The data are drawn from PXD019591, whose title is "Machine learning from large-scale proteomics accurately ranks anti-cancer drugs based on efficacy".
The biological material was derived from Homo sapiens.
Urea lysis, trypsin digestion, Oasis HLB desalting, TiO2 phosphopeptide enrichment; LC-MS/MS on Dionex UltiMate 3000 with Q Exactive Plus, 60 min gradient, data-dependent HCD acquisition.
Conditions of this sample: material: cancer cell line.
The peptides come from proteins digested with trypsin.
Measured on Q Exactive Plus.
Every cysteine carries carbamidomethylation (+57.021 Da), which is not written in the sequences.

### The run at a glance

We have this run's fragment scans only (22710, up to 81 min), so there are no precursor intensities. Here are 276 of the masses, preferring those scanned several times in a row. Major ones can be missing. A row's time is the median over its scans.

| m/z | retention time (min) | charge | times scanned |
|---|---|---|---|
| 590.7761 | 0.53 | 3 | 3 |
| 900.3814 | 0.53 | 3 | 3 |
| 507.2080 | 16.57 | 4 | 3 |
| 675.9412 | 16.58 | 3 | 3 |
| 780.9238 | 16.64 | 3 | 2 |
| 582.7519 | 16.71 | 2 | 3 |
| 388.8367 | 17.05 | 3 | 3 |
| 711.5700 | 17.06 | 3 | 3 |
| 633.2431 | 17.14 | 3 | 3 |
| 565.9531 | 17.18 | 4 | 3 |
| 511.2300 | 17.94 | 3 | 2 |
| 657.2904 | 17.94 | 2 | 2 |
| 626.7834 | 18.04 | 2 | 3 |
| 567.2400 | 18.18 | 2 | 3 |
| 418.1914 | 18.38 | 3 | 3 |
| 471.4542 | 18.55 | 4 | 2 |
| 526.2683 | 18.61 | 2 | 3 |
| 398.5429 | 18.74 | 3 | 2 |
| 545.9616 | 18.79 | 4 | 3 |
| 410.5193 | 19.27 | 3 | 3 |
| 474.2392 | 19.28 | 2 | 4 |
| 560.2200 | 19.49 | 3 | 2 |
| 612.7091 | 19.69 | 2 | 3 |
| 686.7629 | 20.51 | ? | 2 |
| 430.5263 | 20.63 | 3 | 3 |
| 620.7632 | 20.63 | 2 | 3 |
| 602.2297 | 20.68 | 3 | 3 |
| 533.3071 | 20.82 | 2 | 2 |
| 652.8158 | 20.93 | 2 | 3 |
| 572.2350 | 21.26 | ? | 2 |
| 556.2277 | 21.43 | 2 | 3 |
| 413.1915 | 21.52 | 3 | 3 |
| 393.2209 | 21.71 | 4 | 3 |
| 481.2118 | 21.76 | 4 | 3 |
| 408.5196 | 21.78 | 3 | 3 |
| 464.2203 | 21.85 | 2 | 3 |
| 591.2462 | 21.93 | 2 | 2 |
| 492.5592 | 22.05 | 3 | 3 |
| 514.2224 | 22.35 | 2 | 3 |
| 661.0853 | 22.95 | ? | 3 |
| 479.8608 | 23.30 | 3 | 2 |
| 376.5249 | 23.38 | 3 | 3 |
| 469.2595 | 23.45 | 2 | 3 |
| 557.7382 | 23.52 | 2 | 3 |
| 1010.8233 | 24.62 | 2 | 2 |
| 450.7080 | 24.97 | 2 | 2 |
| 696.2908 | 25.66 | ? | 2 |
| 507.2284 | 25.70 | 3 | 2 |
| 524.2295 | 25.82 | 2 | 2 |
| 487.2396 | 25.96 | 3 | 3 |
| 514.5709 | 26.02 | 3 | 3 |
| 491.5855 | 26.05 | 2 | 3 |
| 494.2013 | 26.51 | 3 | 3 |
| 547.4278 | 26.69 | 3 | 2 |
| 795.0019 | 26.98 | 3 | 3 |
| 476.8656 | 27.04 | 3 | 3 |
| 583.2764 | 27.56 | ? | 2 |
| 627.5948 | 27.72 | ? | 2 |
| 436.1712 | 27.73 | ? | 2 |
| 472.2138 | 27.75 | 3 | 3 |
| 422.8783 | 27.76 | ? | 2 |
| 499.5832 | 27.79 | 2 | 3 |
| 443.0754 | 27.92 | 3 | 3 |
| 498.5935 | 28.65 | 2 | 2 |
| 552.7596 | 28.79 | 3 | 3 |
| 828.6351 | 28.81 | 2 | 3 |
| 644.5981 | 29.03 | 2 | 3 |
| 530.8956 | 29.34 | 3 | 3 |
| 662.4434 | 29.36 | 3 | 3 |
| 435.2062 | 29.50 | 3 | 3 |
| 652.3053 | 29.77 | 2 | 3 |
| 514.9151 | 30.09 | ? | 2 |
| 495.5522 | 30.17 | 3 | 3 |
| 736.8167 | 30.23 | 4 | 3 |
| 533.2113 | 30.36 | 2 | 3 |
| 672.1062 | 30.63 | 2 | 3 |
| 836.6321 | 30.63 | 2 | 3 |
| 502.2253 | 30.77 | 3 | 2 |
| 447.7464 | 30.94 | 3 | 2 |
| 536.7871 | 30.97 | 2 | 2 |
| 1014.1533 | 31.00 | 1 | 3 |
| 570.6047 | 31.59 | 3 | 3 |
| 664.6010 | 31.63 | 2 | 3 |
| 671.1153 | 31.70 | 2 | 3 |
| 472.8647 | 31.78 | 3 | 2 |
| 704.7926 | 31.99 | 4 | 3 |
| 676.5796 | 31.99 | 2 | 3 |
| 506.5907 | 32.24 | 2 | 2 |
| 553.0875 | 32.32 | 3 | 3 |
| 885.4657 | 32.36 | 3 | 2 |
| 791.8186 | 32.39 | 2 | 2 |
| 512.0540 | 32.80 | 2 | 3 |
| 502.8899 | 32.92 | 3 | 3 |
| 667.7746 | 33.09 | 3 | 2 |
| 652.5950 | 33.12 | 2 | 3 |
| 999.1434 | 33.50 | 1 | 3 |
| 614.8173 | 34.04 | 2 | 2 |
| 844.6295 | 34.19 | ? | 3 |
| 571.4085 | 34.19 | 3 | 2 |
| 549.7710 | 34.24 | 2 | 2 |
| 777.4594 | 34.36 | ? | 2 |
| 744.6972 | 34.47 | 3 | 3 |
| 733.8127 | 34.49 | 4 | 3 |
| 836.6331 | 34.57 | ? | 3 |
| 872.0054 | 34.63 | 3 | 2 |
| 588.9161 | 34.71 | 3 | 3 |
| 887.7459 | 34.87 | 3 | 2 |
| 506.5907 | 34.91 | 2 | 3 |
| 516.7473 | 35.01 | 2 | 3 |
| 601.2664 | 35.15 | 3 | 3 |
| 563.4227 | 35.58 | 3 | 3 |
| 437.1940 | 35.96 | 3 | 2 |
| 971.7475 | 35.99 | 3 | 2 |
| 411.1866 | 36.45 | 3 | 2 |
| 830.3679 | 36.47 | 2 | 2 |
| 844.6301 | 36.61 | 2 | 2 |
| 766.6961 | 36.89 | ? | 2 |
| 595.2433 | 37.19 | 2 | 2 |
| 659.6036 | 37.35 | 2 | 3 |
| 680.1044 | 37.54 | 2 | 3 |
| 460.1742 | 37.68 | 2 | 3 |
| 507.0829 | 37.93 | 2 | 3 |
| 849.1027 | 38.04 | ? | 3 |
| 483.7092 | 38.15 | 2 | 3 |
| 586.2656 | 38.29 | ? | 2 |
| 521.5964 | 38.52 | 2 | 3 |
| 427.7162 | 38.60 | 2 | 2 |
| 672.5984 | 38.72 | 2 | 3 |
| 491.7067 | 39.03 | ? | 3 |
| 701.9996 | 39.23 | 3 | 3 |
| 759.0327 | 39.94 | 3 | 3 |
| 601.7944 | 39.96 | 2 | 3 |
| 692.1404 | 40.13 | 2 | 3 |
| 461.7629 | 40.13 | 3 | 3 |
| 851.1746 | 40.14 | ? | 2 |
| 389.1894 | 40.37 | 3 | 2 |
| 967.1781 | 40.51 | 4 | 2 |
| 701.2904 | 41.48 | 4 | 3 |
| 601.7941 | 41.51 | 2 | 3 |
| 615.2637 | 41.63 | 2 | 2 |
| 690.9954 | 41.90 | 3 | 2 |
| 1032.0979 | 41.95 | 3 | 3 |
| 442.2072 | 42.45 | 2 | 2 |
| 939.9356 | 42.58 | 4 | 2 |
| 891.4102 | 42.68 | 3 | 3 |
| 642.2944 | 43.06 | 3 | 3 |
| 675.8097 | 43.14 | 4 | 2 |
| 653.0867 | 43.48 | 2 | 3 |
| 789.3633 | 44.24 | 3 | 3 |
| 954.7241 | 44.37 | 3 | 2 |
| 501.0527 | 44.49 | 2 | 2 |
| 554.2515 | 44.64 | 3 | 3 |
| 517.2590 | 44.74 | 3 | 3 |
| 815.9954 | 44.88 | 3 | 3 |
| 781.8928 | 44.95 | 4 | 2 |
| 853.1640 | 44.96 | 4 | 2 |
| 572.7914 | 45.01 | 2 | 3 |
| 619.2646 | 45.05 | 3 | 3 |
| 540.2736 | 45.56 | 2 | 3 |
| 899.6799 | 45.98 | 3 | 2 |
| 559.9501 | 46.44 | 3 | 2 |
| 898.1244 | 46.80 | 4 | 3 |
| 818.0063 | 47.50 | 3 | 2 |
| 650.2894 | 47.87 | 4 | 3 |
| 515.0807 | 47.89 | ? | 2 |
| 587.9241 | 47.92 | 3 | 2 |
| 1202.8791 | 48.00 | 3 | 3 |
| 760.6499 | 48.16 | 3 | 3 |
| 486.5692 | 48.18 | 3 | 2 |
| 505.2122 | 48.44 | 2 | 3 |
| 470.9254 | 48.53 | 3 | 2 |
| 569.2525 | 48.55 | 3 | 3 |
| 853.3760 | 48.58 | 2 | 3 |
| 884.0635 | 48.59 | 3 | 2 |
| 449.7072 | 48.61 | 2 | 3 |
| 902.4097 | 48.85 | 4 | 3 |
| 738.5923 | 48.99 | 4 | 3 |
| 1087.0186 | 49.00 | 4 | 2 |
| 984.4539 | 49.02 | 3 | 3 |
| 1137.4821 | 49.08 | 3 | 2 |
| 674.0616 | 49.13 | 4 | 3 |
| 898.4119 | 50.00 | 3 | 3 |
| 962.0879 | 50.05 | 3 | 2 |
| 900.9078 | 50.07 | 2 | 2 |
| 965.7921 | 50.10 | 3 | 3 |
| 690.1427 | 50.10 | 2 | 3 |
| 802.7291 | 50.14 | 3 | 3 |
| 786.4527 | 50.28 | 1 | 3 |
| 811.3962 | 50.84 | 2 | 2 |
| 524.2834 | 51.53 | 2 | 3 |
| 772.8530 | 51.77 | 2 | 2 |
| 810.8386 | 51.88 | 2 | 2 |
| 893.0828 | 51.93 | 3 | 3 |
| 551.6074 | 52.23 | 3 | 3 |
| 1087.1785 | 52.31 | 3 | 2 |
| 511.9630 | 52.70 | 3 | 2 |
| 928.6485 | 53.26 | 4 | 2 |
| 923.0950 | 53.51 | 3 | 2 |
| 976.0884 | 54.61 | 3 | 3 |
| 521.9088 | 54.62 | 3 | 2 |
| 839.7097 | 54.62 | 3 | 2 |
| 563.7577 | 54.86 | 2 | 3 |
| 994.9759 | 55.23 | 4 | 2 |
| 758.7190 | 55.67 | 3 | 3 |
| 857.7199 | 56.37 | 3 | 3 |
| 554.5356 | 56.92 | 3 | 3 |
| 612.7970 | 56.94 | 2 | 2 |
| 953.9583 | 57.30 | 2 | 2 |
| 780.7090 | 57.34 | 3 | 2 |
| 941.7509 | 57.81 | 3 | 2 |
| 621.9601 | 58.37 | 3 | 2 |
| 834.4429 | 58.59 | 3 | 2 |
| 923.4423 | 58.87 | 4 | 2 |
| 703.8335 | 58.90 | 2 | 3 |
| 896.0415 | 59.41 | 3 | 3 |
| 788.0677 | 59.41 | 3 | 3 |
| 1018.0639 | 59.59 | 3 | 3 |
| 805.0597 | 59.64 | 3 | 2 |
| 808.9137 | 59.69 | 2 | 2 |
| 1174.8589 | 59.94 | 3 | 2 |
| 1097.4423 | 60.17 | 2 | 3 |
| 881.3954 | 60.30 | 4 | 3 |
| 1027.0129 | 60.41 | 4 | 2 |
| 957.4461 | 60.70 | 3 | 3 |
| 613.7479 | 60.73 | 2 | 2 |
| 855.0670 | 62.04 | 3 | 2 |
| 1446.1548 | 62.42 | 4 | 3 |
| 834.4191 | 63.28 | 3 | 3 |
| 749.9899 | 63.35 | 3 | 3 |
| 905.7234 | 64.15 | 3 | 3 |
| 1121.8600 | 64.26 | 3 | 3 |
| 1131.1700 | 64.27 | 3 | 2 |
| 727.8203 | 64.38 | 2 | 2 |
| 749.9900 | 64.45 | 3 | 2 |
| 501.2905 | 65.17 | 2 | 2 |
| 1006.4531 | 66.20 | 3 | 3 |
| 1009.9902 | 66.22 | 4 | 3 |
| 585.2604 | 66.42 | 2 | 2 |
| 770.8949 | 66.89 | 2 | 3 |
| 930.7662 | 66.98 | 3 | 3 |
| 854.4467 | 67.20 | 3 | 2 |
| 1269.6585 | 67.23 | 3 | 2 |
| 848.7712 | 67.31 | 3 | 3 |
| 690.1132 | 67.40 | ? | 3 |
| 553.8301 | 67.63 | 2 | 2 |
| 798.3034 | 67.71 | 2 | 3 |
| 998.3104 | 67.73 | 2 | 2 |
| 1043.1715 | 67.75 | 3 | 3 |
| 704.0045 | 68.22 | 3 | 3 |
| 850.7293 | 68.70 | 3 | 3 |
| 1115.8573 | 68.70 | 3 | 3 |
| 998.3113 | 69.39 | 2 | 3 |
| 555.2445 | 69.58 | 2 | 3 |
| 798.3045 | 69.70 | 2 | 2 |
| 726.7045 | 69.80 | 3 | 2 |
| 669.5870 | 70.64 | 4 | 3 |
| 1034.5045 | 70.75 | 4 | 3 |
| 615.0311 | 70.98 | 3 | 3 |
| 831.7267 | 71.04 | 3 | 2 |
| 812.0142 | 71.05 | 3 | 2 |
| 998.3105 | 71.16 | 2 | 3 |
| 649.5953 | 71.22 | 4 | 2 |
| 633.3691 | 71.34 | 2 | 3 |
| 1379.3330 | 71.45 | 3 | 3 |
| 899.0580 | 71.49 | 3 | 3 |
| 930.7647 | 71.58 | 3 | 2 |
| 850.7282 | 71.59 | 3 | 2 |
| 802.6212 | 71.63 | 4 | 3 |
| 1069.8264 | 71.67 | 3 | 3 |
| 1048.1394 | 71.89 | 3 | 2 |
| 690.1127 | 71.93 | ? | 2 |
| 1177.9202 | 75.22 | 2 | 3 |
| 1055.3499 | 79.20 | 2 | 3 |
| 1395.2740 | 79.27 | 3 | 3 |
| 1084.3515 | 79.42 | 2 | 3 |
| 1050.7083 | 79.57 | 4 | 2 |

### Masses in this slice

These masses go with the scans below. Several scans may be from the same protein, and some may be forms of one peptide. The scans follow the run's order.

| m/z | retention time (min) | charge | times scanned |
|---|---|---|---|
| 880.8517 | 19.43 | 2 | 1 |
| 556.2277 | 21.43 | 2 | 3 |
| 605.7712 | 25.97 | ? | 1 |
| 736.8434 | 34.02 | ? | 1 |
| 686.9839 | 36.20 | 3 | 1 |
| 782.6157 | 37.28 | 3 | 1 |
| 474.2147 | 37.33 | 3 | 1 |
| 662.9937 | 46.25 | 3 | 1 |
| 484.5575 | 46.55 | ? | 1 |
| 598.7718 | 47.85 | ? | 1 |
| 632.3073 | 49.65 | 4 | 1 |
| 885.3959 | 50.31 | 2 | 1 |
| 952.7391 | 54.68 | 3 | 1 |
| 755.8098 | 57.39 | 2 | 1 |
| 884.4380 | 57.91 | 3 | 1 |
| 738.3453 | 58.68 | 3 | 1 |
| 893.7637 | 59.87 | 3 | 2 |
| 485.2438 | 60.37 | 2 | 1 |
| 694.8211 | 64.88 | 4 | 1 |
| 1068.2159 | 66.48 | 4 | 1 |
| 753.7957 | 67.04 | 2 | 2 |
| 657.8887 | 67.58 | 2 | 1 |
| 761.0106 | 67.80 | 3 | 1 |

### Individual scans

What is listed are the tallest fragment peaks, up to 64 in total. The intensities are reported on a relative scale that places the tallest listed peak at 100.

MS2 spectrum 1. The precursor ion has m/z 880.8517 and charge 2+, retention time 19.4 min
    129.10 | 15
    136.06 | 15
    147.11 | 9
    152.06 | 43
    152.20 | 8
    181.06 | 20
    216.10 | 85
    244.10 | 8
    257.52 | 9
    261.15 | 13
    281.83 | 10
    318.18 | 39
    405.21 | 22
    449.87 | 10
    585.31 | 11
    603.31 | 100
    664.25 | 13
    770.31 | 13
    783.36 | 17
Matched peaks: 147.11: y1+ +K, 261.15: y3+ +GG, 318.18: y4+ +G, 405.21: y5+ +S, 603.31: y7+ +PT, 770.31: y8+ +S[+79.9663], 216.10: b2+ +SQ, 129.10: y1-H2O+
ID: SQSSDTEQQS[+79.9663]PTSGGGK - 0.90

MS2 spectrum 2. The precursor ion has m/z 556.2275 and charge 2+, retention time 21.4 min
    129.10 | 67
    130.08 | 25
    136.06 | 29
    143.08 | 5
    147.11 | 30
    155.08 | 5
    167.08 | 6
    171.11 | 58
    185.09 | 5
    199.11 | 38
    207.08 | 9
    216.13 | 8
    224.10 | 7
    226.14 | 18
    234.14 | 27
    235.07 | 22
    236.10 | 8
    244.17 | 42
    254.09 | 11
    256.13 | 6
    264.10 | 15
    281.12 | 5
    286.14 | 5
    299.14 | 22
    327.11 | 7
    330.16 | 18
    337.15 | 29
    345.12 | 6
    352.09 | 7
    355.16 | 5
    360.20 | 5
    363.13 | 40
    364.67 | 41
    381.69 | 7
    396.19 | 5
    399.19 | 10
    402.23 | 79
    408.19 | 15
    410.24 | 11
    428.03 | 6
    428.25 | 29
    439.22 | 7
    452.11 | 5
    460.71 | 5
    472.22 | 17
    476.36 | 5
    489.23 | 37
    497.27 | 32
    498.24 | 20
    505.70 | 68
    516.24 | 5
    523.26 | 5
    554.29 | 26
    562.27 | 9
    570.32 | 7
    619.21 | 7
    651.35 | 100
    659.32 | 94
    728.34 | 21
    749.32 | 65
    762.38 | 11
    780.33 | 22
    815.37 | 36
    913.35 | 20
Matched peaks: 147.11: y1+ +K, 234.14: y2+ +S, 402.23: y4+ +PA, 562.27: y5+ +C, 659.32: y6+ +P, 330.16: y6++, 913.35: y8+ +SS[+79.9663], 505.70: y9++ +P, 199.11: b2+ +TP, 286.14: b3+ +S, 129.10: y1-H2O+, 130.08: y1-NH3+, 216.13: y2-H2O+, 728.34: y7-H3PO4+, 364.67: y7-H3PO4++, 815.37: y8-H3PO4+, 408.19: y8-H3PO4++, 355.16: b4-H3PO4+, 780.33: b8-H3PO4+, 171.11: a2+, 167.08: internal-PS-H2O, 185.09: internal-PS, 256.13: internal-PAS, 352.09: internal-PSS[+79.9663]
ID: TPSS[+79.9663]PCPASK - 0.99

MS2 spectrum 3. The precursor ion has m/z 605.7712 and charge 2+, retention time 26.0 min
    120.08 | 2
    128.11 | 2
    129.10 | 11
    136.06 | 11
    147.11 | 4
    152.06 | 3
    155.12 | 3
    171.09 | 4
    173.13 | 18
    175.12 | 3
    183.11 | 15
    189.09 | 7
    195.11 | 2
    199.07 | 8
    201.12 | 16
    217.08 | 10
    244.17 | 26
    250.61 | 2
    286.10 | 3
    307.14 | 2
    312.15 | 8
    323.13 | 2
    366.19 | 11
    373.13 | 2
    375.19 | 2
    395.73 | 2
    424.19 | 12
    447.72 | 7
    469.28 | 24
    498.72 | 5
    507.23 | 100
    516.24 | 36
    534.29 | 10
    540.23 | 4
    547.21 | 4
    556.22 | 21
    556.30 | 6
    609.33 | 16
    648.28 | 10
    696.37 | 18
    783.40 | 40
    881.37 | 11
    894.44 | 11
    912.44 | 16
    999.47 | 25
Matched peaks: 147.11: y1+ +K, 244.17: y2+ +P, 469.28: y4+ +PQ, 881.37: y8+, 201.12: b2+ +LS, 129.10: y1-H2O+, 609.33: y6-H3PO4+, 696.37: y7-H3PO4+, 783.40: y8-H3PO4+, 912.44: y9-H3PO4+, 999.47: y10-H3PO4+, 183.11: b2-H2O+, 312.15: b3-H2O+, 173.13: a2+, 189.09: internal-SE-CO, 199.07: internal-SE-H2O, 217.08: internal-SE
ID: LSESSAS[+79.9663]PQPK - 0.65; else LSESS[+79.9663]ASPQPK - 0.30

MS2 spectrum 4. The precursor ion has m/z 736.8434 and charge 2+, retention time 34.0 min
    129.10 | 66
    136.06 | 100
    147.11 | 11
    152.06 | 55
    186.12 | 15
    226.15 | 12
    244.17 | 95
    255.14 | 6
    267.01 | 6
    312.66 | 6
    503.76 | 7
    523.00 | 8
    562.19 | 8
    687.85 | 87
Matched peaks: 147.11: y1+ +K, 244.17: y2+ +P, 186.12: b2+ +KG, 129.10: y1-H2O+, 226.15: y2-H2O+, 255.14: b3-H3PO4+, 687.85: precursor-H3PO4++
ID: KGS[+79.9663]FEGTSQNLPK - 0.35; else KGSFEGTS[+79.9663]QNLPK - 0.35; else KGSFEGT[+79.9663]SQNLPK - 0.15

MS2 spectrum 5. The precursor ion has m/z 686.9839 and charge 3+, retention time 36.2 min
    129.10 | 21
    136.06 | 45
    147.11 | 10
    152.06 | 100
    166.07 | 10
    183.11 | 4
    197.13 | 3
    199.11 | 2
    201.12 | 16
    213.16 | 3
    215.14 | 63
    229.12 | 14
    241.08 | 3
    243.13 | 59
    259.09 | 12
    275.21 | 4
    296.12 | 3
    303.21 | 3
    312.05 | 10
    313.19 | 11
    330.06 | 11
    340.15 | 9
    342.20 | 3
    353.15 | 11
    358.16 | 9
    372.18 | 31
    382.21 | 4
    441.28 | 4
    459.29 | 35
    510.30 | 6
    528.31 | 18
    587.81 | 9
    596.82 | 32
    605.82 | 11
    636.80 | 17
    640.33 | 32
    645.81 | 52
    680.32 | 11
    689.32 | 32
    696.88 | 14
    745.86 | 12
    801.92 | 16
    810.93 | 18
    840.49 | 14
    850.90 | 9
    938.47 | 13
Matched peaks: 147.11: y1+ +K, 275.21: y2+ +K, 459.29: y4+ +PS, 938.47: y8+, 243.13: b2+ +IE, 372.18: b3+ +E, 129.10: y1-H2O+, 441.28: y4-H2O+, 528.31: y5-H3PO4+, 840.49: y8-H3PO4+, 605.82: y12-H3PO4++, 645.81: y12-H2O++, 689.32: y13-H3PO4++, 745.86: y14-H3PO4++, 215.14: a2+, 201.12: internal-EV-CO, 213.16: internal-VL, 229.12: internal-EV, 241.08: internal-EE-H2O, 259.09: internal-EE, 313.19: internal-PSK, 340.15: internal-EEV-H2O, 342.20: internal-EVL, 358.16: internal-EEV
ID: IEEVLS[+79.9663]PEGSPSKS[+79.9663]PSKK - 0.50; else IEEVLSPEGS[+79.9663]PSKS[+79.9663]PSKK - 0.45

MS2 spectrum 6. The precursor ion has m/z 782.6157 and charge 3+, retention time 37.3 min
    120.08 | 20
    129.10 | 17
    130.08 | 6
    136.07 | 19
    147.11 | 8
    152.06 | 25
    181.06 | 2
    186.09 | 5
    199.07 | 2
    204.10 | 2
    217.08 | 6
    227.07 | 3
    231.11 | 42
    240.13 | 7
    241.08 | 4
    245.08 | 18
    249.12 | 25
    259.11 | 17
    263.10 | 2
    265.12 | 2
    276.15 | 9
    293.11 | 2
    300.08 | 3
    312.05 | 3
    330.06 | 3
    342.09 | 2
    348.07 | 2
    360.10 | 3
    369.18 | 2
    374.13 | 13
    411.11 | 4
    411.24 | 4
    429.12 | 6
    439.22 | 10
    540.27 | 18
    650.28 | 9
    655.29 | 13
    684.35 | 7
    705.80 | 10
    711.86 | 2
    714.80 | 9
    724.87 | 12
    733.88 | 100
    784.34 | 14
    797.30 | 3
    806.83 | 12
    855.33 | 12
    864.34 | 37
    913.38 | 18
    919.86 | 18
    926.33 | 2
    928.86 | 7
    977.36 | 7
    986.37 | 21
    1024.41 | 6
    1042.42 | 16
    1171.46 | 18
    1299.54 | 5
Matched peaks: 147.11: y1+ +K, 276.15: y2+ +E, 439.22: y3+ +Y, 540.27: y4+ +T, 655.29: y5+ +D, 784.34: y6+ +E, 913.38: y7+ +E, 1042.42: y8+ +E, 1171.46: y9+ +E, 650.28: y10++ +K, 714.80: y11++ +E, 129.10: y1-H2O+, 130.08: y1-NH3+, 1024.41: y8-H2O+, 705.80: y11-H2O++, 806.83: y13-H3PO4++, 864.34: y14-H3PO4++, 928.86: y15-H3PO4++, 986.37: y16-H3PO4++, 259.11: b2-H2O+, 374.13: b3-H2O+, 249.12: a2+, 199.07: internal-DT-H2O, 217.08: internal-DT, 227.07: internal-DE-H2O, 245.08: internal-DE, 263.10: internal-FD, 265.12: internal-TY, 293.11: internal-YE, 342.09: internal-DED-H2O, 360.10: internal-DED, 120.08: imm(F)
ID: EFDEDS[+79.9663]DEKEEEEDTYEK - 0.99

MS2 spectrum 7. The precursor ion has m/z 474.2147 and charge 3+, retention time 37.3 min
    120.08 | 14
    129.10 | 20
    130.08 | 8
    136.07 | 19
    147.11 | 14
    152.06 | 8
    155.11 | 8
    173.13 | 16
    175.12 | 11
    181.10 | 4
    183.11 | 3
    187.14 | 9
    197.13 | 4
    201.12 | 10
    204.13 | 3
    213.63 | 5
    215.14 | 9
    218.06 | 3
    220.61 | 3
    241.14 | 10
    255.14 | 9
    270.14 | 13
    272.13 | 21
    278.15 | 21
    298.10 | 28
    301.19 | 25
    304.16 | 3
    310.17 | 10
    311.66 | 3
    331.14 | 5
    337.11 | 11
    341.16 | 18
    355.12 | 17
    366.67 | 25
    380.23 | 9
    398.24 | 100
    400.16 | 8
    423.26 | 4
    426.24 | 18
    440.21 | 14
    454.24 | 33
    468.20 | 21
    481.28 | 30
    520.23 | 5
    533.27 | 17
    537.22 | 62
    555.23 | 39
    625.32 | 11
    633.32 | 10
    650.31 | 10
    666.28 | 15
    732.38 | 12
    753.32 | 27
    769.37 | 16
Matched peaks: 147.11: y1+ +K, 204.13: y2+ +G, 301.19: y3+ +P, 398.24: y4+ +P, 666.28: y6+ +ST[+79.9663], 753.32: y7+ +S, 298.10: b2+ +HC, 355.12: b3+ +G, 468.20: b4+ +L, 555.23: b5+ +S, 129.10: y1-H2O+, 130.08: y1-NH3+, 380.23: y4-H2O+, 481.28: y5-H3PO4+, 241.14: y5-H3PO4++, 337.11: b3-H2O+, 537.22: b5-H2O+, 650.31: b6-H2O+, 440.21: a4+, 173.13: internal-LS-CO, 183.11: internal-LS-H2O, 201.12: internal-LS, 218.06: internal-CG, 331.14: internal-CGL
ID: HCGLSLSST[+79.9663]PPGK - 0.95

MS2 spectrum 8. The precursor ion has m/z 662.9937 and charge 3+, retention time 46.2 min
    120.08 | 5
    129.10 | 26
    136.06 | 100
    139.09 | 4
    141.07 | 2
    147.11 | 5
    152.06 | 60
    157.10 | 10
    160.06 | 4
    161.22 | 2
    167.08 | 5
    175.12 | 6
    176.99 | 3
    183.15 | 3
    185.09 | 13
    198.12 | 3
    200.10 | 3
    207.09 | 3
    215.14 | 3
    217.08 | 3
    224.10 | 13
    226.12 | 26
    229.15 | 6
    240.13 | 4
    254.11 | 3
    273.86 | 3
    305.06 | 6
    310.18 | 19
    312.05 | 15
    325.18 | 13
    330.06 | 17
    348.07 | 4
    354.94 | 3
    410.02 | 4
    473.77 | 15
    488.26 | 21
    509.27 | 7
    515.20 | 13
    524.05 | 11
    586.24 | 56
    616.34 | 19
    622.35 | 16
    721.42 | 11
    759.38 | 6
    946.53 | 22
Matched peaks: 310.18: y2+ +KY, 509.27: y4+ +AQ, 622.35: y5+ +L, 721.42: y6+ +V, 946.53: y8+ +PQ, 473.77: y8++, 305.06: b2+ +HS[+79.9663], 515.20: b4+ +PI, 586.24: b5+ +A, 207.09: b2-H3PO4+, 488.26: b5-H3PO4+, 759.38: b8-H3PO4+, 325.18: internal-PQV
ID: HS[+79.9663]PIAPSSPSPQVLAQKY - 0.99

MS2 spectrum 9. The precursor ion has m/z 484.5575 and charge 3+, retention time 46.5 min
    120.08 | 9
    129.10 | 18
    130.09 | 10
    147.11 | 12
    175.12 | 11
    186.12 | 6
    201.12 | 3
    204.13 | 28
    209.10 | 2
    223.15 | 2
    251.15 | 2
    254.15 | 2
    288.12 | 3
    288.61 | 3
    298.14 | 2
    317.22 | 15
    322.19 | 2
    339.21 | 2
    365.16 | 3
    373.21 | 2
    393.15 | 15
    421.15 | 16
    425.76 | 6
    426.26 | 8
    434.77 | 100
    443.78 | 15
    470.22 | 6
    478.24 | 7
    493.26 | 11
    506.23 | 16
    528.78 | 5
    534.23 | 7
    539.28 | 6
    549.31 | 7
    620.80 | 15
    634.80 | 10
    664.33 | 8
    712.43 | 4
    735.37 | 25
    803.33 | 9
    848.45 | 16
Matched peaks: 147.11: y1+ +K, 204.13: y2+ +G, 317.22: y3+ +I, 549.31: y5+ +TM, 664.33: y6+ +D, 735.37: y7+ +A, 848.45: y8+ +L, 493.26: y9++ +H, 528.78: y10++ +A, 129.10: y1-H2O+, 130.09: y1-NH3+, 186.12: y2-H2O+, 620.80: y12-H3PO4++, 298.14: b3-H3PO4+, 506.23: b5-H3PO4+, 288.12: internal-ADT, 322.19: internal-AHL
ID: IS[+79.9663]DAHLADTMIGK - 0.99

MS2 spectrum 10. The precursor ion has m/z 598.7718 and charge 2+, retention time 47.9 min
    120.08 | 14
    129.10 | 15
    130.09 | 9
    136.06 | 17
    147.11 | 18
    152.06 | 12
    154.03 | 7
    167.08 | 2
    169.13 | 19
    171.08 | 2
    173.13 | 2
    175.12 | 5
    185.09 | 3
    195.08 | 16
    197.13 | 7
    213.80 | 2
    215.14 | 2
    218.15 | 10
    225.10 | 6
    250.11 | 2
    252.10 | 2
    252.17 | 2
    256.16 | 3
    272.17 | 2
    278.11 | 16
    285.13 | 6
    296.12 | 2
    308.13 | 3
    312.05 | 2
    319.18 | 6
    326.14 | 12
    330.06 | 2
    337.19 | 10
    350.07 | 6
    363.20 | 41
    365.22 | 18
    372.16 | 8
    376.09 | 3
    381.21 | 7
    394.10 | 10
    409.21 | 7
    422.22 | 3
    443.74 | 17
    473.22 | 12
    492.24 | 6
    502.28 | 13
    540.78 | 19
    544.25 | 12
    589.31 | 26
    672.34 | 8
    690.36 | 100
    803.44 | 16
Matched peaks: 147.11: y1+ +K, 218.15: y2+ +A, 365.22: y3+ +F, 502.28: y4+ +H, 589.31: y5+ +S, 690.36: y6+ +T, 803.44: y7+ +I, 394.10: b3+ +[-17.0265]-QT[+79.9663]T, 129.10: y1-H2O+, 130.09: y1-NH3+, 672.34: y6-H2O+, 443.74: y8-H2O++, 195.08: b2-H3PO4+, 296.12: b3-H3PO4+, 376.09: b3-H2O+, 409.21: b4-H3PO4+, 197.13: internal-TI-H2O, 215.14: internal-TI, 225.10: internal-SH, 285.13: internal-HF, 308.13: internal-TSH-H2O, 326.14: internal-TSH, 372.16: internal-SHF, 473.22: internal-TSHF, 120.08: imm(F)
ID: [-17.0265]-QT[+79.9663]TITSHFAK - 0.75; else [-17.0265]-QTT[+79.9663]ITSHFAK - 0.25

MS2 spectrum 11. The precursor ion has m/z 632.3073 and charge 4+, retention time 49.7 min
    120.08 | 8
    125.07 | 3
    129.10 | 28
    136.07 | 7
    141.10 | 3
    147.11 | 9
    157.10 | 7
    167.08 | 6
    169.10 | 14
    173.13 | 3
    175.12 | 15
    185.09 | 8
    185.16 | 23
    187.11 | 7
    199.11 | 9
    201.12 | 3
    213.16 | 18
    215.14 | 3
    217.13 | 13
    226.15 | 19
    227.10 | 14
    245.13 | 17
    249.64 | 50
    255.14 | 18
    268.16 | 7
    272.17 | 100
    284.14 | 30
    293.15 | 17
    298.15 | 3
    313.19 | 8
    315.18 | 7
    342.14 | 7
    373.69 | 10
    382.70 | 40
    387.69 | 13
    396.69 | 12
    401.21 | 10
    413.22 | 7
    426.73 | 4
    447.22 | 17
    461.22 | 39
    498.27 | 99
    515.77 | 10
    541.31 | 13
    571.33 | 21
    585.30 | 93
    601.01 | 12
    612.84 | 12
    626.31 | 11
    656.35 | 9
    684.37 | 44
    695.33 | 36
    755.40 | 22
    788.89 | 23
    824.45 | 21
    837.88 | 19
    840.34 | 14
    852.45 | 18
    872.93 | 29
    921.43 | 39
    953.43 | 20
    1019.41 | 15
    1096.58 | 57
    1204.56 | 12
Matched peaks: 175.12: y1+ +R, 272.17: y2+ +P, 401.21: y3+ +E, 498.27: y4+ +P, 249.64: y4++, 585.30: y5+ +S, 293.15: y5++, 684.37: y6+ +V, 755.40: y7+ +A, 852.45: y8+ +P, 426.73: y8++, 1096.58: y10+ +PF, 612.84: y11++ +K, 226.15: b2+ +KP, 313.19: b3+ +S, 157.10: b3++, 626.31: b6+ +PSE, 1019.41: b9+ +S[+79.9663]PE, 837.88: b14++, 255.14: y2-NH3+, 695.33: b7-H3PO4+, 396.69: b8-H3PO4++, 921.43: b9-H3PO4+, 461.22: b9-H3PO4++, 1204.56: b11-H3PO4+, 788.89: b14-H3PO4++, 872.93: b16-H3PO4++, 141.10: internal-PA-CO, 167.08: internal-PS-H2O, 169.10: internal-PA, 185.09: internal-PS, 187.11: internal-VS, 199.11: internal-PE-CO, 217.13: internal-PF-CO, 227.10: internal-PE, 245.13: internal-PF, 268.16: internal-PAV, 284.14: internal-PW, 315.18: internal-WK, 413.22: internal-PFPA, 656.35: internal-PWKPF, 120.08: imm(F)
ID: KPSPSES[+79.9663]PEPWKPFPAVSPEPR - 0.98

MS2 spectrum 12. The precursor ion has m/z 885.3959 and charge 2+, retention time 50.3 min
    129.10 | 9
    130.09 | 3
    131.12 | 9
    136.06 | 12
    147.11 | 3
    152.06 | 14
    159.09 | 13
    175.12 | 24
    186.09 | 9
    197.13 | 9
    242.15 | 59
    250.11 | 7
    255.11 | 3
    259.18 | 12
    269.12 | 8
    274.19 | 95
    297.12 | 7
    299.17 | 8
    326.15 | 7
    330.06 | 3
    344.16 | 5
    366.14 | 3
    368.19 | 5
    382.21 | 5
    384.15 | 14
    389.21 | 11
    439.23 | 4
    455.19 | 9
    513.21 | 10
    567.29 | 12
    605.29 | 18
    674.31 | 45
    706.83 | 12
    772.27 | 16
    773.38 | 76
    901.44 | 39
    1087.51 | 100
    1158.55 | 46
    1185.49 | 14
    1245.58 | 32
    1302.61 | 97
Matched peaks: 175.12: y1+ +R, 274.19: y2+ +V, 389.21: y3+ +D, 605.29: y5+ +SE, 772.27: y6+ +S[+79.9663], 1185.49: y9+ +WQV, 242.15: b3+ +GAL, 674.31: y6-H3PO4+, 773.38: y7-H3PO4+, 901.44: y8-H3PO4+, 1087.51: y9-H3PO4+, 1158.55: y10-H3PO4+, 1245.58: y11-H3PO4+, 1302.61: y12-H3PO4+, 567.29: b7-H2O+, 186.09: internal-QG, 299.17: internal-LQG, 344.16: internal-QGSA, 159.09: imm(W)
ID: GALQGSAWQVS[+79.9663]SEDVR - 0.95

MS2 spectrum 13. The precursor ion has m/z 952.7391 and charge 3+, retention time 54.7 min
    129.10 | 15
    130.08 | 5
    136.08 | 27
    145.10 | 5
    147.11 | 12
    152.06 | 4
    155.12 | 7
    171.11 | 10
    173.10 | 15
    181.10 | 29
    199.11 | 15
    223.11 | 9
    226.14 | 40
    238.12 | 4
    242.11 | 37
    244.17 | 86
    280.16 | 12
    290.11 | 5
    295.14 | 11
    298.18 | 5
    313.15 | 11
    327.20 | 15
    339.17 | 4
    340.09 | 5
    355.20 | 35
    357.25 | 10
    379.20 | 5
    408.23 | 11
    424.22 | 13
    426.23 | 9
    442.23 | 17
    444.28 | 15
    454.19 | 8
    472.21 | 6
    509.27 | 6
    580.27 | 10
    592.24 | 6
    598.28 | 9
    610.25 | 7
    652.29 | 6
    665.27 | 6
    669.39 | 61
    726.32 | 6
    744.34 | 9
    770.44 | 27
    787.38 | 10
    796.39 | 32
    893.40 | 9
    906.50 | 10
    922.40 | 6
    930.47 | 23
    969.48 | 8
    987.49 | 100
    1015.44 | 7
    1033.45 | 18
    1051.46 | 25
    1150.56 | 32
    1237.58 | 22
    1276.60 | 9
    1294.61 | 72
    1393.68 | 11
Matched peaks: 147.11: y1+ +K, 244.17: y2+ +P, 357.25: y3+ +L, 444.28: y4+ +S, 669.39: y6+ +PQ, 770.44: y7+ +T, 930.47: y8+ +C, 987.49: y9+ +G, 1150.56: y10+ +Y, 1237.58: y11+ +S, 1294.61: y12+ +G, 1393.68: y13+ +V, 796.39: y15++ +PT, 340.09: b3+ +TAS[+79.9663], 129.10: y1-H2O+, 130.08: y1-NH3+, 969.48: y9-H2O+, 1276.60: y12-H2O+, 787.38: y15-H2O++, 242.11: b3-H3PO4+, 355.20: b4-H3PO4+, 442.23: b5-H3PO4+, 145.10: a2+, 171.11: internal-TP-CO, 181.10: internal-TP-H2O, 199.11: internal-TP, 280.16: internal-PTV-H2O, 295.14: internal-PQS-H2O, 298.18: internal-PTV, 313.15: internal-PQS, 426.23: internal-PQSL, 472.21: internal-PSEGT, 136.08: imm(Y)
ID: TAS[+79.9663]ISSS[+79.9663]PSEGTPTVGSYGCTPQSLPK - 0.35; else TAS[+79.9663]ISSSPSEGT[+79.9663]PTVGSYGCTPQSLPK - 0.15; else T[+79.9663]ASISSS[+79.9663]PSEGTPTVGSYGCTPQSLPK - 0.10; else TAS[+79.9663]ISSSPS[+79.9663]EGTPTVGSYGCTPQSLPK - 0.05

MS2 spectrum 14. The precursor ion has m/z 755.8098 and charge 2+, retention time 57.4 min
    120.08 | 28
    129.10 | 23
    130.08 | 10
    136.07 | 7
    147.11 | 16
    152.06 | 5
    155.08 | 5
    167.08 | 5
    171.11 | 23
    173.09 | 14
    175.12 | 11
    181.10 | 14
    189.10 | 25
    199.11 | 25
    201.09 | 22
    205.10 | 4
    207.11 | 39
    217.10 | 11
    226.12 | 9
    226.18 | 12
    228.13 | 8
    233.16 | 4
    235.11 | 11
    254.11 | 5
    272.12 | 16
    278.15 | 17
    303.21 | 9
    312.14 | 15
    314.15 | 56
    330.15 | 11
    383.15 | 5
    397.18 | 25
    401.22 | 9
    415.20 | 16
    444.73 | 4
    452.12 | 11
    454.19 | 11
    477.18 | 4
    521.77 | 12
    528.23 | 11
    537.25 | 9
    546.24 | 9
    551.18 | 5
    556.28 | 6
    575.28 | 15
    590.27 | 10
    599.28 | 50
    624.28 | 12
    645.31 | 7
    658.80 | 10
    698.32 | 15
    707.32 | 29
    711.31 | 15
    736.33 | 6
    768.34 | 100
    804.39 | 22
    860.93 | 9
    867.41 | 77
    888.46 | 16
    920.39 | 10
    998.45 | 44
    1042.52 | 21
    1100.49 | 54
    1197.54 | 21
Matched peaks: 147.11: y1+ +K, 278.15: y2+ +M, 537.25: y4+ +MQ, 624.28: y5+ +S, 711.31: y6+ +S, 768.34: y7+ +G, 867.41: y8+ +V, 998.45: y9+ +M, 129.10: y1-H2O+, 130.08: y1-NH3+, 217.10: b2-H3PO4+, 314.15: b3-H3PO4+, 415.20: b4-H3PO4+, 546.24: b5-H3PO4+, 645.31: b6-H3PO4+, 312.14: internal-PTM-H2O, 330.15: internal-PTM, 120.08: imm(F)
ID: S[+79.9663]FPTMVGSSMQMK - 0.90; else SFPT[+79.9663]MVGSSMQMK - 0.10

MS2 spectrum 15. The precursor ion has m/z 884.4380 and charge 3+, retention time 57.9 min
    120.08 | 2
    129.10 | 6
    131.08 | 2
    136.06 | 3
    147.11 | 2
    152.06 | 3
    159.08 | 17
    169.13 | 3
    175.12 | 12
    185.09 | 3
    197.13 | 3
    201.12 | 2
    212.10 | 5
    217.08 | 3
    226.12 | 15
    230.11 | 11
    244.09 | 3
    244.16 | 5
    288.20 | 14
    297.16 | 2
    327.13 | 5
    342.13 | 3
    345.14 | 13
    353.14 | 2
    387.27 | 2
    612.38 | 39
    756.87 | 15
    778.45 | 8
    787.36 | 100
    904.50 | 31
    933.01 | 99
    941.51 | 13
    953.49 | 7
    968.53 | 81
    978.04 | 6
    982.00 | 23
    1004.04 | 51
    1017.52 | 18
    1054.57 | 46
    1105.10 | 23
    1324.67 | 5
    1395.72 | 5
Matched peaks: 175.12: y1+ +R, 288.20: y2+ +L, 387.27: y3+ +V, 612.38: y6+ +PGA, 953.49: y16++, 982.00: y17++ +G, 1017.52: y18++ +A, 159.08: b2+ +TG, 230.11: b3+ +A, 345.14: b4+ +D, 778.45: y8-H3PO4+, 941.51: y9-H3PO4+, 904.50: y16-H3PO4++, 933.01: y17-H3PO4++, 968.53: y18-H3PO4++, 1004.04: y19-H3PO4++, 1054.57: y20-H3PO4++, 1105.10: y21-H3PO4++, 212.10: b3-H2O+, 327.13: b4-H2O+, 131.08: a2+, 217.08: internal-DT, 226.12: internal-AGP, 244.09: internal-GAD, 297.16: internal-AAGP, 120.08: imm(F)
ID: TGADTTAAGPLFQQRPYPS[+79.9663]PGAVLR - 0.99

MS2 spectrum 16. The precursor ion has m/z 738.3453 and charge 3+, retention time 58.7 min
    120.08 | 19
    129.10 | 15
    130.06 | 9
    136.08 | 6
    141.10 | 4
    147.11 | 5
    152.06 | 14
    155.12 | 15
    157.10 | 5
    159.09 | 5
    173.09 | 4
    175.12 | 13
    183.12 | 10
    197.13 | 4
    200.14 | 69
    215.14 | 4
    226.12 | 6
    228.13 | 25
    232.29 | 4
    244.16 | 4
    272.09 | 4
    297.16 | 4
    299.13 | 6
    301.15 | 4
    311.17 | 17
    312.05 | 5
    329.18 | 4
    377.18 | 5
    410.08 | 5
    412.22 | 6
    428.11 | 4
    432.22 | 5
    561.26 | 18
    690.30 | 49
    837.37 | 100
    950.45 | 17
Matched peaks: 175.12: y1+ +R, 432.22: y3+ +QE, 561.26: y4+ +E, 690.30: y5+ +E, 837.37: y6+ +F, 950.45: y7+ +L, 228.13: b2+ +NI, 329.18: b3+ +T, 311.17: b3-H2O+, 200.14: a2+, 173.09: internal-TA, 197.13: internal-IT-H2O, 215.14: internal-IT, 301.15: internal-TAQ, 120.08: imm(F)
ID: NITAQVS[+79.9663]IQNNLFEEQER - 0.85

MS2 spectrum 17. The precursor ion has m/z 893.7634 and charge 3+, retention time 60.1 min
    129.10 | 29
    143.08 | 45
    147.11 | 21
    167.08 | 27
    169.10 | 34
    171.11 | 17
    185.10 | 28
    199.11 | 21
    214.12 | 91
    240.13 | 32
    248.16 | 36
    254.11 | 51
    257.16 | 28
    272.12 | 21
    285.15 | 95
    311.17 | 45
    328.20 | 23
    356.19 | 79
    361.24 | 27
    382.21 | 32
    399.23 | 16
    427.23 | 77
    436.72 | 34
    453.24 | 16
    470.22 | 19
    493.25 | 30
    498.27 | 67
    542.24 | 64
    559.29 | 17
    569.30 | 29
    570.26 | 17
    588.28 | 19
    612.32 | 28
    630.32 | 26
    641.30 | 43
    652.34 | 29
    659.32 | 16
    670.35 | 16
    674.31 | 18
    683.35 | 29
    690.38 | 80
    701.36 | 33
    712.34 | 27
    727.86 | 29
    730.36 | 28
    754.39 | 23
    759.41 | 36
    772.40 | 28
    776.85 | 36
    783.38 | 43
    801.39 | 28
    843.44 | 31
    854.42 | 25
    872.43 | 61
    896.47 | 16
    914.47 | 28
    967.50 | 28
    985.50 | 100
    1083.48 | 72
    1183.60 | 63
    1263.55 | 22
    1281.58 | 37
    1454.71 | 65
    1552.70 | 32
Matched peaks: 147.11: y1+ +K, 248.16: y2+ +T, 361.24: y3+ +L, 690.38: y6+ +PTM, 1083.48: y9+ +PES[+79.9663], 542.24: y9++, 1281.58: y11+ +PT, 1552.70: y14+ +PSS, 776.85: y14++, 143.08: b2+ +AA, 214.12: b3+ +A, 285.15: b4+ +A, 356.19: b5+ +A, 427.23: b6+ +A, 498.27: b7+ +A, 569.30: b8+ +A, 670.35: b9+ +T, 801.39: b10+ +M, 872.43: b11+ +A, 985.50: b12+ +L, 129.10: y1-H2O+, 759.41: y7-H3PO4+, 493.25: y9-H3PO4++, 1183.60: y11-H3PO4+, 1454.71: y14-H3PO4+, 727.86: y14-H3PO4++, 652.34: b9-H2O+, 783.38: b10-H2O+, 854.42: b11-H2O+, 967.50: b12-H2O+, 257.16: a4+, 328.20: a5+, 399.23: a6+, 169.10: internal-AP, 171.11: internal-PT-CO, 199.11: internal-PT, 240.13: internal-AAP, 254.11: internal-PSS-H2O, 272.12: internal-PSS, 470.22: internal-PSSPT
ID: AAAAAAAATMALAAPSSPTPES[+79.9663]PTMLTK - 0.98

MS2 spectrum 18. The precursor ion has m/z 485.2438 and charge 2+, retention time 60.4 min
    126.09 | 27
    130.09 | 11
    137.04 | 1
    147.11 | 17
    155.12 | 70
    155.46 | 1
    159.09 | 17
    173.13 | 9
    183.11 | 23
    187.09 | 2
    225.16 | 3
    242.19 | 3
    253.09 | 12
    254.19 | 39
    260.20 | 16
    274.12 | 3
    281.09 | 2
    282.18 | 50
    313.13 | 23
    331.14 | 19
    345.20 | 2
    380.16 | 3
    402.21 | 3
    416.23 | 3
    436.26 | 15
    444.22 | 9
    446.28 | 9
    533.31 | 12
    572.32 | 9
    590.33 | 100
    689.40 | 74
Matched peaks: 147.11: y1+ +K, 260.20: y2+ +L, 446.28: y3+ +W, 533.31: y4+ +S, 590.33: y5+ +G, 689.40: y6+ +V, 345.20: y6++, 281.09: b2+ +S[+79.9663]L, 380.16: b3+ +V, 130.09: y1-NH3+, 242.19: y2-H2O+, 572.32: y5-H2O+, 183.11: b2-H3PO4+, 282.18: b3-H3PO4+, 253.09: a2+, 436.26: precursor-H3PO4++, 274.12: internal-SW, 313.13: internal-GSW-H2O, 331.14: internal-GSW, 444.22: internal-GSWL, 159.09: imm(W)
ID: S[+79.9663]LVGSWLK - 0.99

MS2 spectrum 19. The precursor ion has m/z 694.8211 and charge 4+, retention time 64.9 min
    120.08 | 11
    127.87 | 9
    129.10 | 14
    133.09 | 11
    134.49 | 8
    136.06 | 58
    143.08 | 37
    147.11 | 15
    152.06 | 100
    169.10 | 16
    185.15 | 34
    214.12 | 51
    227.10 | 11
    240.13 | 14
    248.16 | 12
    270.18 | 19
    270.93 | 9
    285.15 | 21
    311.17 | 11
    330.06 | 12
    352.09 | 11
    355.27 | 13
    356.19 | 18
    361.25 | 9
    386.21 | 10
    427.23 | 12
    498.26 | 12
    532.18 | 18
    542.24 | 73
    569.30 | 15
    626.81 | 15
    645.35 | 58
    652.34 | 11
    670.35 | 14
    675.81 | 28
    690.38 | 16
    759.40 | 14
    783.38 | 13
Matched peaks: 147.11: y1+ +K, 248.16: y2+ +T, 361.25: y3+ +L, 690.38: y6+ +PTM, 542.24: y9++ +PES[+79.9663], 143.08: b2+ +AA, 214.12: b3+ +A, 285.15: b4+ +A, 356.19: b5+ +A, 427.23: b6+ +A, 498.26: b7+ +A, 569.30: b8+ +A, 670.35: b9+ +T, 129.10: y1-H2O+, 759.40: y7-H3PO4+, 675.81: y12-H3PO4++, 652.34: b9-H2O+, 169.10: internal-AP, 227.10: internal-PE, 240.13: internal-AAP, 352.09: internal-PSS[+79.9663]
ID: AAAAAAAATM[+15.9949]ALAAPSS[+79.9663]PTPES[+79.9663]PTMLTK selected as M+1 - 0.60; else AAAAAAAATM[+15.9949]ALAAPSSPT[+79.9663]PES[+79.9663]PTMLTK selected as M+1 - 0.20; else AAAAAAAATM[+15.9949]ALAAPS[+79.9663]SPTPES[+79.9663]PTMLTK selected as M+1 - 0.05

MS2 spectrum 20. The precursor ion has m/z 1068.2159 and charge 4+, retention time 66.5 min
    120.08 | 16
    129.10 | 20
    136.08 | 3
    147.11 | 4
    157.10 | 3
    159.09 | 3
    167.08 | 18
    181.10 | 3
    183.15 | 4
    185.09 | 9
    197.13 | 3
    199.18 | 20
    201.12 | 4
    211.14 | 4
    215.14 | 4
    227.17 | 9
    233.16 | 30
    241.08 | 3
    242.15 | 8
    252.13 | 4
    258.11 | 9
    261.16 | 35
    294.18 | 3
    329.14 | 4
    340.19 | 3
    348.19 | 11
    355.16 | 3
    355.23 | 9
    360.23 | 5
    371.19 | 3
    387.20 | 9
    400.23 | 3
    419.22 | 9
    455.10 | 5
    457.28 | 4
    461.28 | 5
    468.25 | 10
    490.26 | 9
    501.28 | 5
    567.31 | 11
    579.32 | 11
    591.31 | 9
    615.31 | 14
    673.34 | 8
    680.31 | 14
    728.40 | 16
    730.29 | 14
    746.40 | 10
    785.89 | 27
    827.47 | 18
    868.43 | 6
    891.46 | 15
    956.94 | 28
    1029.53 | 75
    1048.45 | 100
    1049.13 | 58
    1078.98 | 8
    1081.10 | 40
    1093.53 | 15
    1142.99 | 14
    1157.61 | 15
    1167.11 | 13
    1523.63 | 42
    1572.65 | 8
Matched peaks: 147.11: y1+ +K, 348.19: y3+ +SN, 419.22: y4+ +A, 490.26: y5+ +A, 591.31: y6+ +T, 1029.53: y10+, 579.32: y11++ +K, 673.34: y13++ +GM, 956.94: y17++, 1078.98: y19++ +ED, 261.16: b2+ +FI, 360.23: b3+ +V, 461.28: b4+ +T, 746.40: b7+ +LDG, 129.10: y1-H2O+, 1523.63: y27-H2O++, 1572.65: y28-NH3++, 728.40: b7-H2O+, 827.47: b8-H2O+, 233.16: a2+, 157.10: internal-GV, 197.13: internal-VP, 201.12: internal-VT, 215.14: internal-TL, 252.13: internal-PPG, 258.11: internal-QE, 120.08: imm(F), 136.08: imm(Y)
ID: FIVTLDGVPS[+79.9663]PPGYMSDQEEDMCFEGMKPVNQTAASNK - 0.40; else FIVTLDGVPSPPGYMS[+79.9663]DQEEDMCFEGMKPVNQTAASNK - 0.35; else FIVTLDGVPSPPGY[+79.9663]MSDQEEDMCFEGMKPVNQTAASNK - 0.10

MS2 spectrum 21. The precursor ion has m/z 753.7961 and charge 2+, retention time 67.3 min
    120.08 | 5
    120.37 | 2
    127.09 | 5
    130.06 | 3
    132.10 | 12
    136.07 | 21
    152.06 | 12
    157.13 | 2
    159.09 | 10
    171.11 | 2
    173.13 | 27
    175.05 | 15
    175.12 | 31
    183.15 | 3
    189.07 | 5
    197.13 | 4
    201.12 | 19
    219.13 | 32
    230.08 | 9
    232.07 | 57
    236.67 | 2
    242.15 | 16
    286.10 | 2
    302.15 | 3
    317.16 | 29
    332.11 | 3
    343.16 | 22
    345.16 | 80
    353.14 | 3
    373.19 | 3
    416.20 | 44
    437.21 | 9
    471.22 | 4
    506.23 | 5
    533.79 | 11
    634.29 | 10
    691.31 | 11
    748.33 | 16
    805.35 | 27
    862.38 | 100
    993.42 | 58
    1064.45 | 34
Matched peaks: none
ID: not identified

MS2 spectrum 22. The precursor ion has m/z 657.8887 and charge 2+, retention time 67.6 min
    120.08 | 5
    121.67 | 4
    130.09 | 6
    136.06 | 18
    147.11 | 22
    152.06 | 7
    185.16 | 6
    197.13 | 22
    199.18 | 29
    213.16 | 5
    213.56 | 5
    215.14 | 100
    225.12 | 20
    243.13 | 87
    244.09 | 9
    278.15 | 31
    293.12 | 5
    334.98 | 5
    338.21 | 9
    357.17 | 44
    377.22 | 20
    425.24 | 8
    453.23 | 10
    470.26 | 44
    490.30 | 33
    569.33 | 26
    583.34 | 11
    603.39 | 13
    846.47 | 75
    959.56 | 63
Matched peaks: 147.11: y1+ +K, 278.15: y2+ +M, 377.22: y3+ +V, 490.30: y4+ +L, 603.39: y5+ +I, 846.47: y7+ +NE, 959.56: y8+ +I, 243.13: b2+ +EL, 583.34: b5+ +IIN, 130.09: y1-NH3+, 225.12: b2-H2O+, 338.21: b3-H2O+, 215.14: a2+, 185.16: internal-LV-CO, 213.16: internal-LV, 244.09: internal-NE, 357.17: internal-INE, 470.26: internal-IINE
ID: ELIINEILVMK - 0.99

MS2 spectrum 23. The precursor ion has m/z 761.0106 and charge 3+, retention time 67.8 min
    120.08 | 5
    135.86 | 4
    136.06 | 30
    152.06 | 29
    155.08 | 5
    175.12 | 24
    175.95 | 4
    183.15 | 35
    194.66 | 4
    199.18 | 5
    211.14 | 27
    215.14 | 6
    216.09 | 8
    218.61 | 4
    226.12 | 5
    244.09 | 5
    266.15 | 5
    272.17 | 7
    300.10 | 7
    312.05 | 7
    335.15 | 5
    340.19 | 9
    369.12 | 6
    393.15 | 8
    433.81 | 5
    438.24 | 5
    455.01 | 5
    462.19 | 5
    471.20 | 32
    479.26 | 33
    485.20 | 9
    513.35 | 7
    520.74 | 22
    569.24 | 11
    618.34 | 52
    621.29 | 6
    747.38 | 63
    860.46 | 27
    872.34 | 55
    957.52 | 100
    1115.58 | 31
Matched peaks: 175.12: y1+ +R, 335.15: y2+ +C, 618.34: y5+ +GLI, 747.38: y6+ +E, 860.46: y7+ +L, 957.52: y8+ +P, 479.26: y8++, 1115.58: y10+ +SA, 300.10: b3+ +[-17.0265]-QGM, 369.12: b4-H2O+, 872.34: b8-H3PO4+, 485.20: b9-H3PO4++, 183.15: internal-PL-CO, 211.14: internal-PL, 340.19: internal-PLE
ID: [-17.0265]-QGMSMRES[+79.9663]PVSAPLEGLICR - 0.75; else [-17.0265]-QGMS[+79.9663]MRESPVSAPLEGLICR - 0.25

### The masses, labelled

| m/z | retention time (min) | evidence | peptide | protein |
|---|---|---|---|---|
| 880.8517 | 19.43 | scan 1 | SQSSDTEQQS[+79.9663]PTSGGGK | EIF4B |
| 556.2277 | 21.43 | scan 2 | TPSS[+79.9663]PCPASK | INCENP |
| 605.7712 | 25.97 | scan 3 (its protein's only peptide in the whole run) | LSESSAS[+79.9663]PQPK (site uncertain) | MSL3 (rests on one peptide) |
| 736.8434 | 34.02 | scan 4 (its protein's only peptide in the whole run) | KGS[+79.9663]FEGTSQNLPK (site uncertain) | ZCCHC9 (rests on one peptide) |
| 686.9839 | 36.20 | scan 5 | IEEVLS[+79.9663]PEGSPSKS[+79.9663]PSKK (site uncertain) | ADD3 |
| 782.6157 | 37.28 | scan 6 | EFDEDS[+79.9663]DEKEEEEDTYEK | HTATSF1 |
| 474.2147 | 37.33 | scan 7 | HCGLSLSST[+79.9663]PPGK | CENPU |
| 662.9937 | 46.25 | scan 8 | HS[+79.9663]PIAPSSPSPQVLAQKY | INCENP |
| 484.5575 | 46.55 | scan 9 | IS[+79.9663]DAHLADTMIGK | SPIN1 |
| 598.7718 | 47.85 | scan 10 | [-17.0265]-QT[+79.9663]TITSHFAK (site uncertain) | DNMT1 |
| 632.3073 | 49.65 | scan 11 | KPSPSES[+79.9663]PEPWKPFPAVSPEPR | CHAMP1 |
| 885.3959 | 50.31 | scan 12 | GALQGSAWQVS[+79.9663]SEDVR | LAS1L |
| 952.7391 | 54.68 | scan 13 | TAS[+79.9663]ISSS[+79.9663]PSEGTPTVGSYGCTPQSLPK (only a guess) | LARP1, if the peptide is right |
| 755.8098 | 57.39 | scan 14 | S[+79.9663]FPTMVGSSMQMK (site uncertain) | TRAK1 |
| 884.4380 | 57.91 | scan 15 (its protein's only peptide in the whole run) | TGADTTAAGPLFQQRPYPS[+79.9663]PGAVLR | PQBP1 (rests on one peptide) |
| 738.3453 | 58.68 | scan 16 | NITAQVS[+79.9663]IQNNLFEEQER | TRAFD1 |
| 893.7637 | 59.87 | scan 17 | AAAAAAAATMALAAPSSPTPES[+79.9663]PTMLTK | INCENP |
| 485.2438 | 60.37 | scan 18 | S[+79.9663]LVGSWLK | KIAA0930 |
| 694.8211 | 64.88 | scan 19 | AAAAAAAATM[+15.9949]ALAAPSS[+79.9663]PTPES[+79.9663]PTMLTK selected as M+1 (site uncertain) | INCENP |
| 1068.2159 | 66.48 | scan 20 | FIVTLDGVPS[+79.9663]PPGYMSDQEEDMCFEGMKPVNQTAASNK (site uncertain) | ZC3H14 |
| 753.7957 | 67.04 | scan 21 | unknown | - |
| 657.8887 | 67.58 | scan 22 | ELIINEILVMK | PAK2 |
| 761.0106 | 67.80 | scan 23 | [-17.0265]-QGMSMRES[+79.9663]PVSAPLEGLICR (site uncertain) | NCOR1 |

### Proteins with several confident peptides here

- Scans 2, 8, 17 and 19: 3 peptides of Inner centromere protein (INCENP, Q9NQS7). These scans cover residues 127-154, 305-322 and 478-487 of its 918 residues.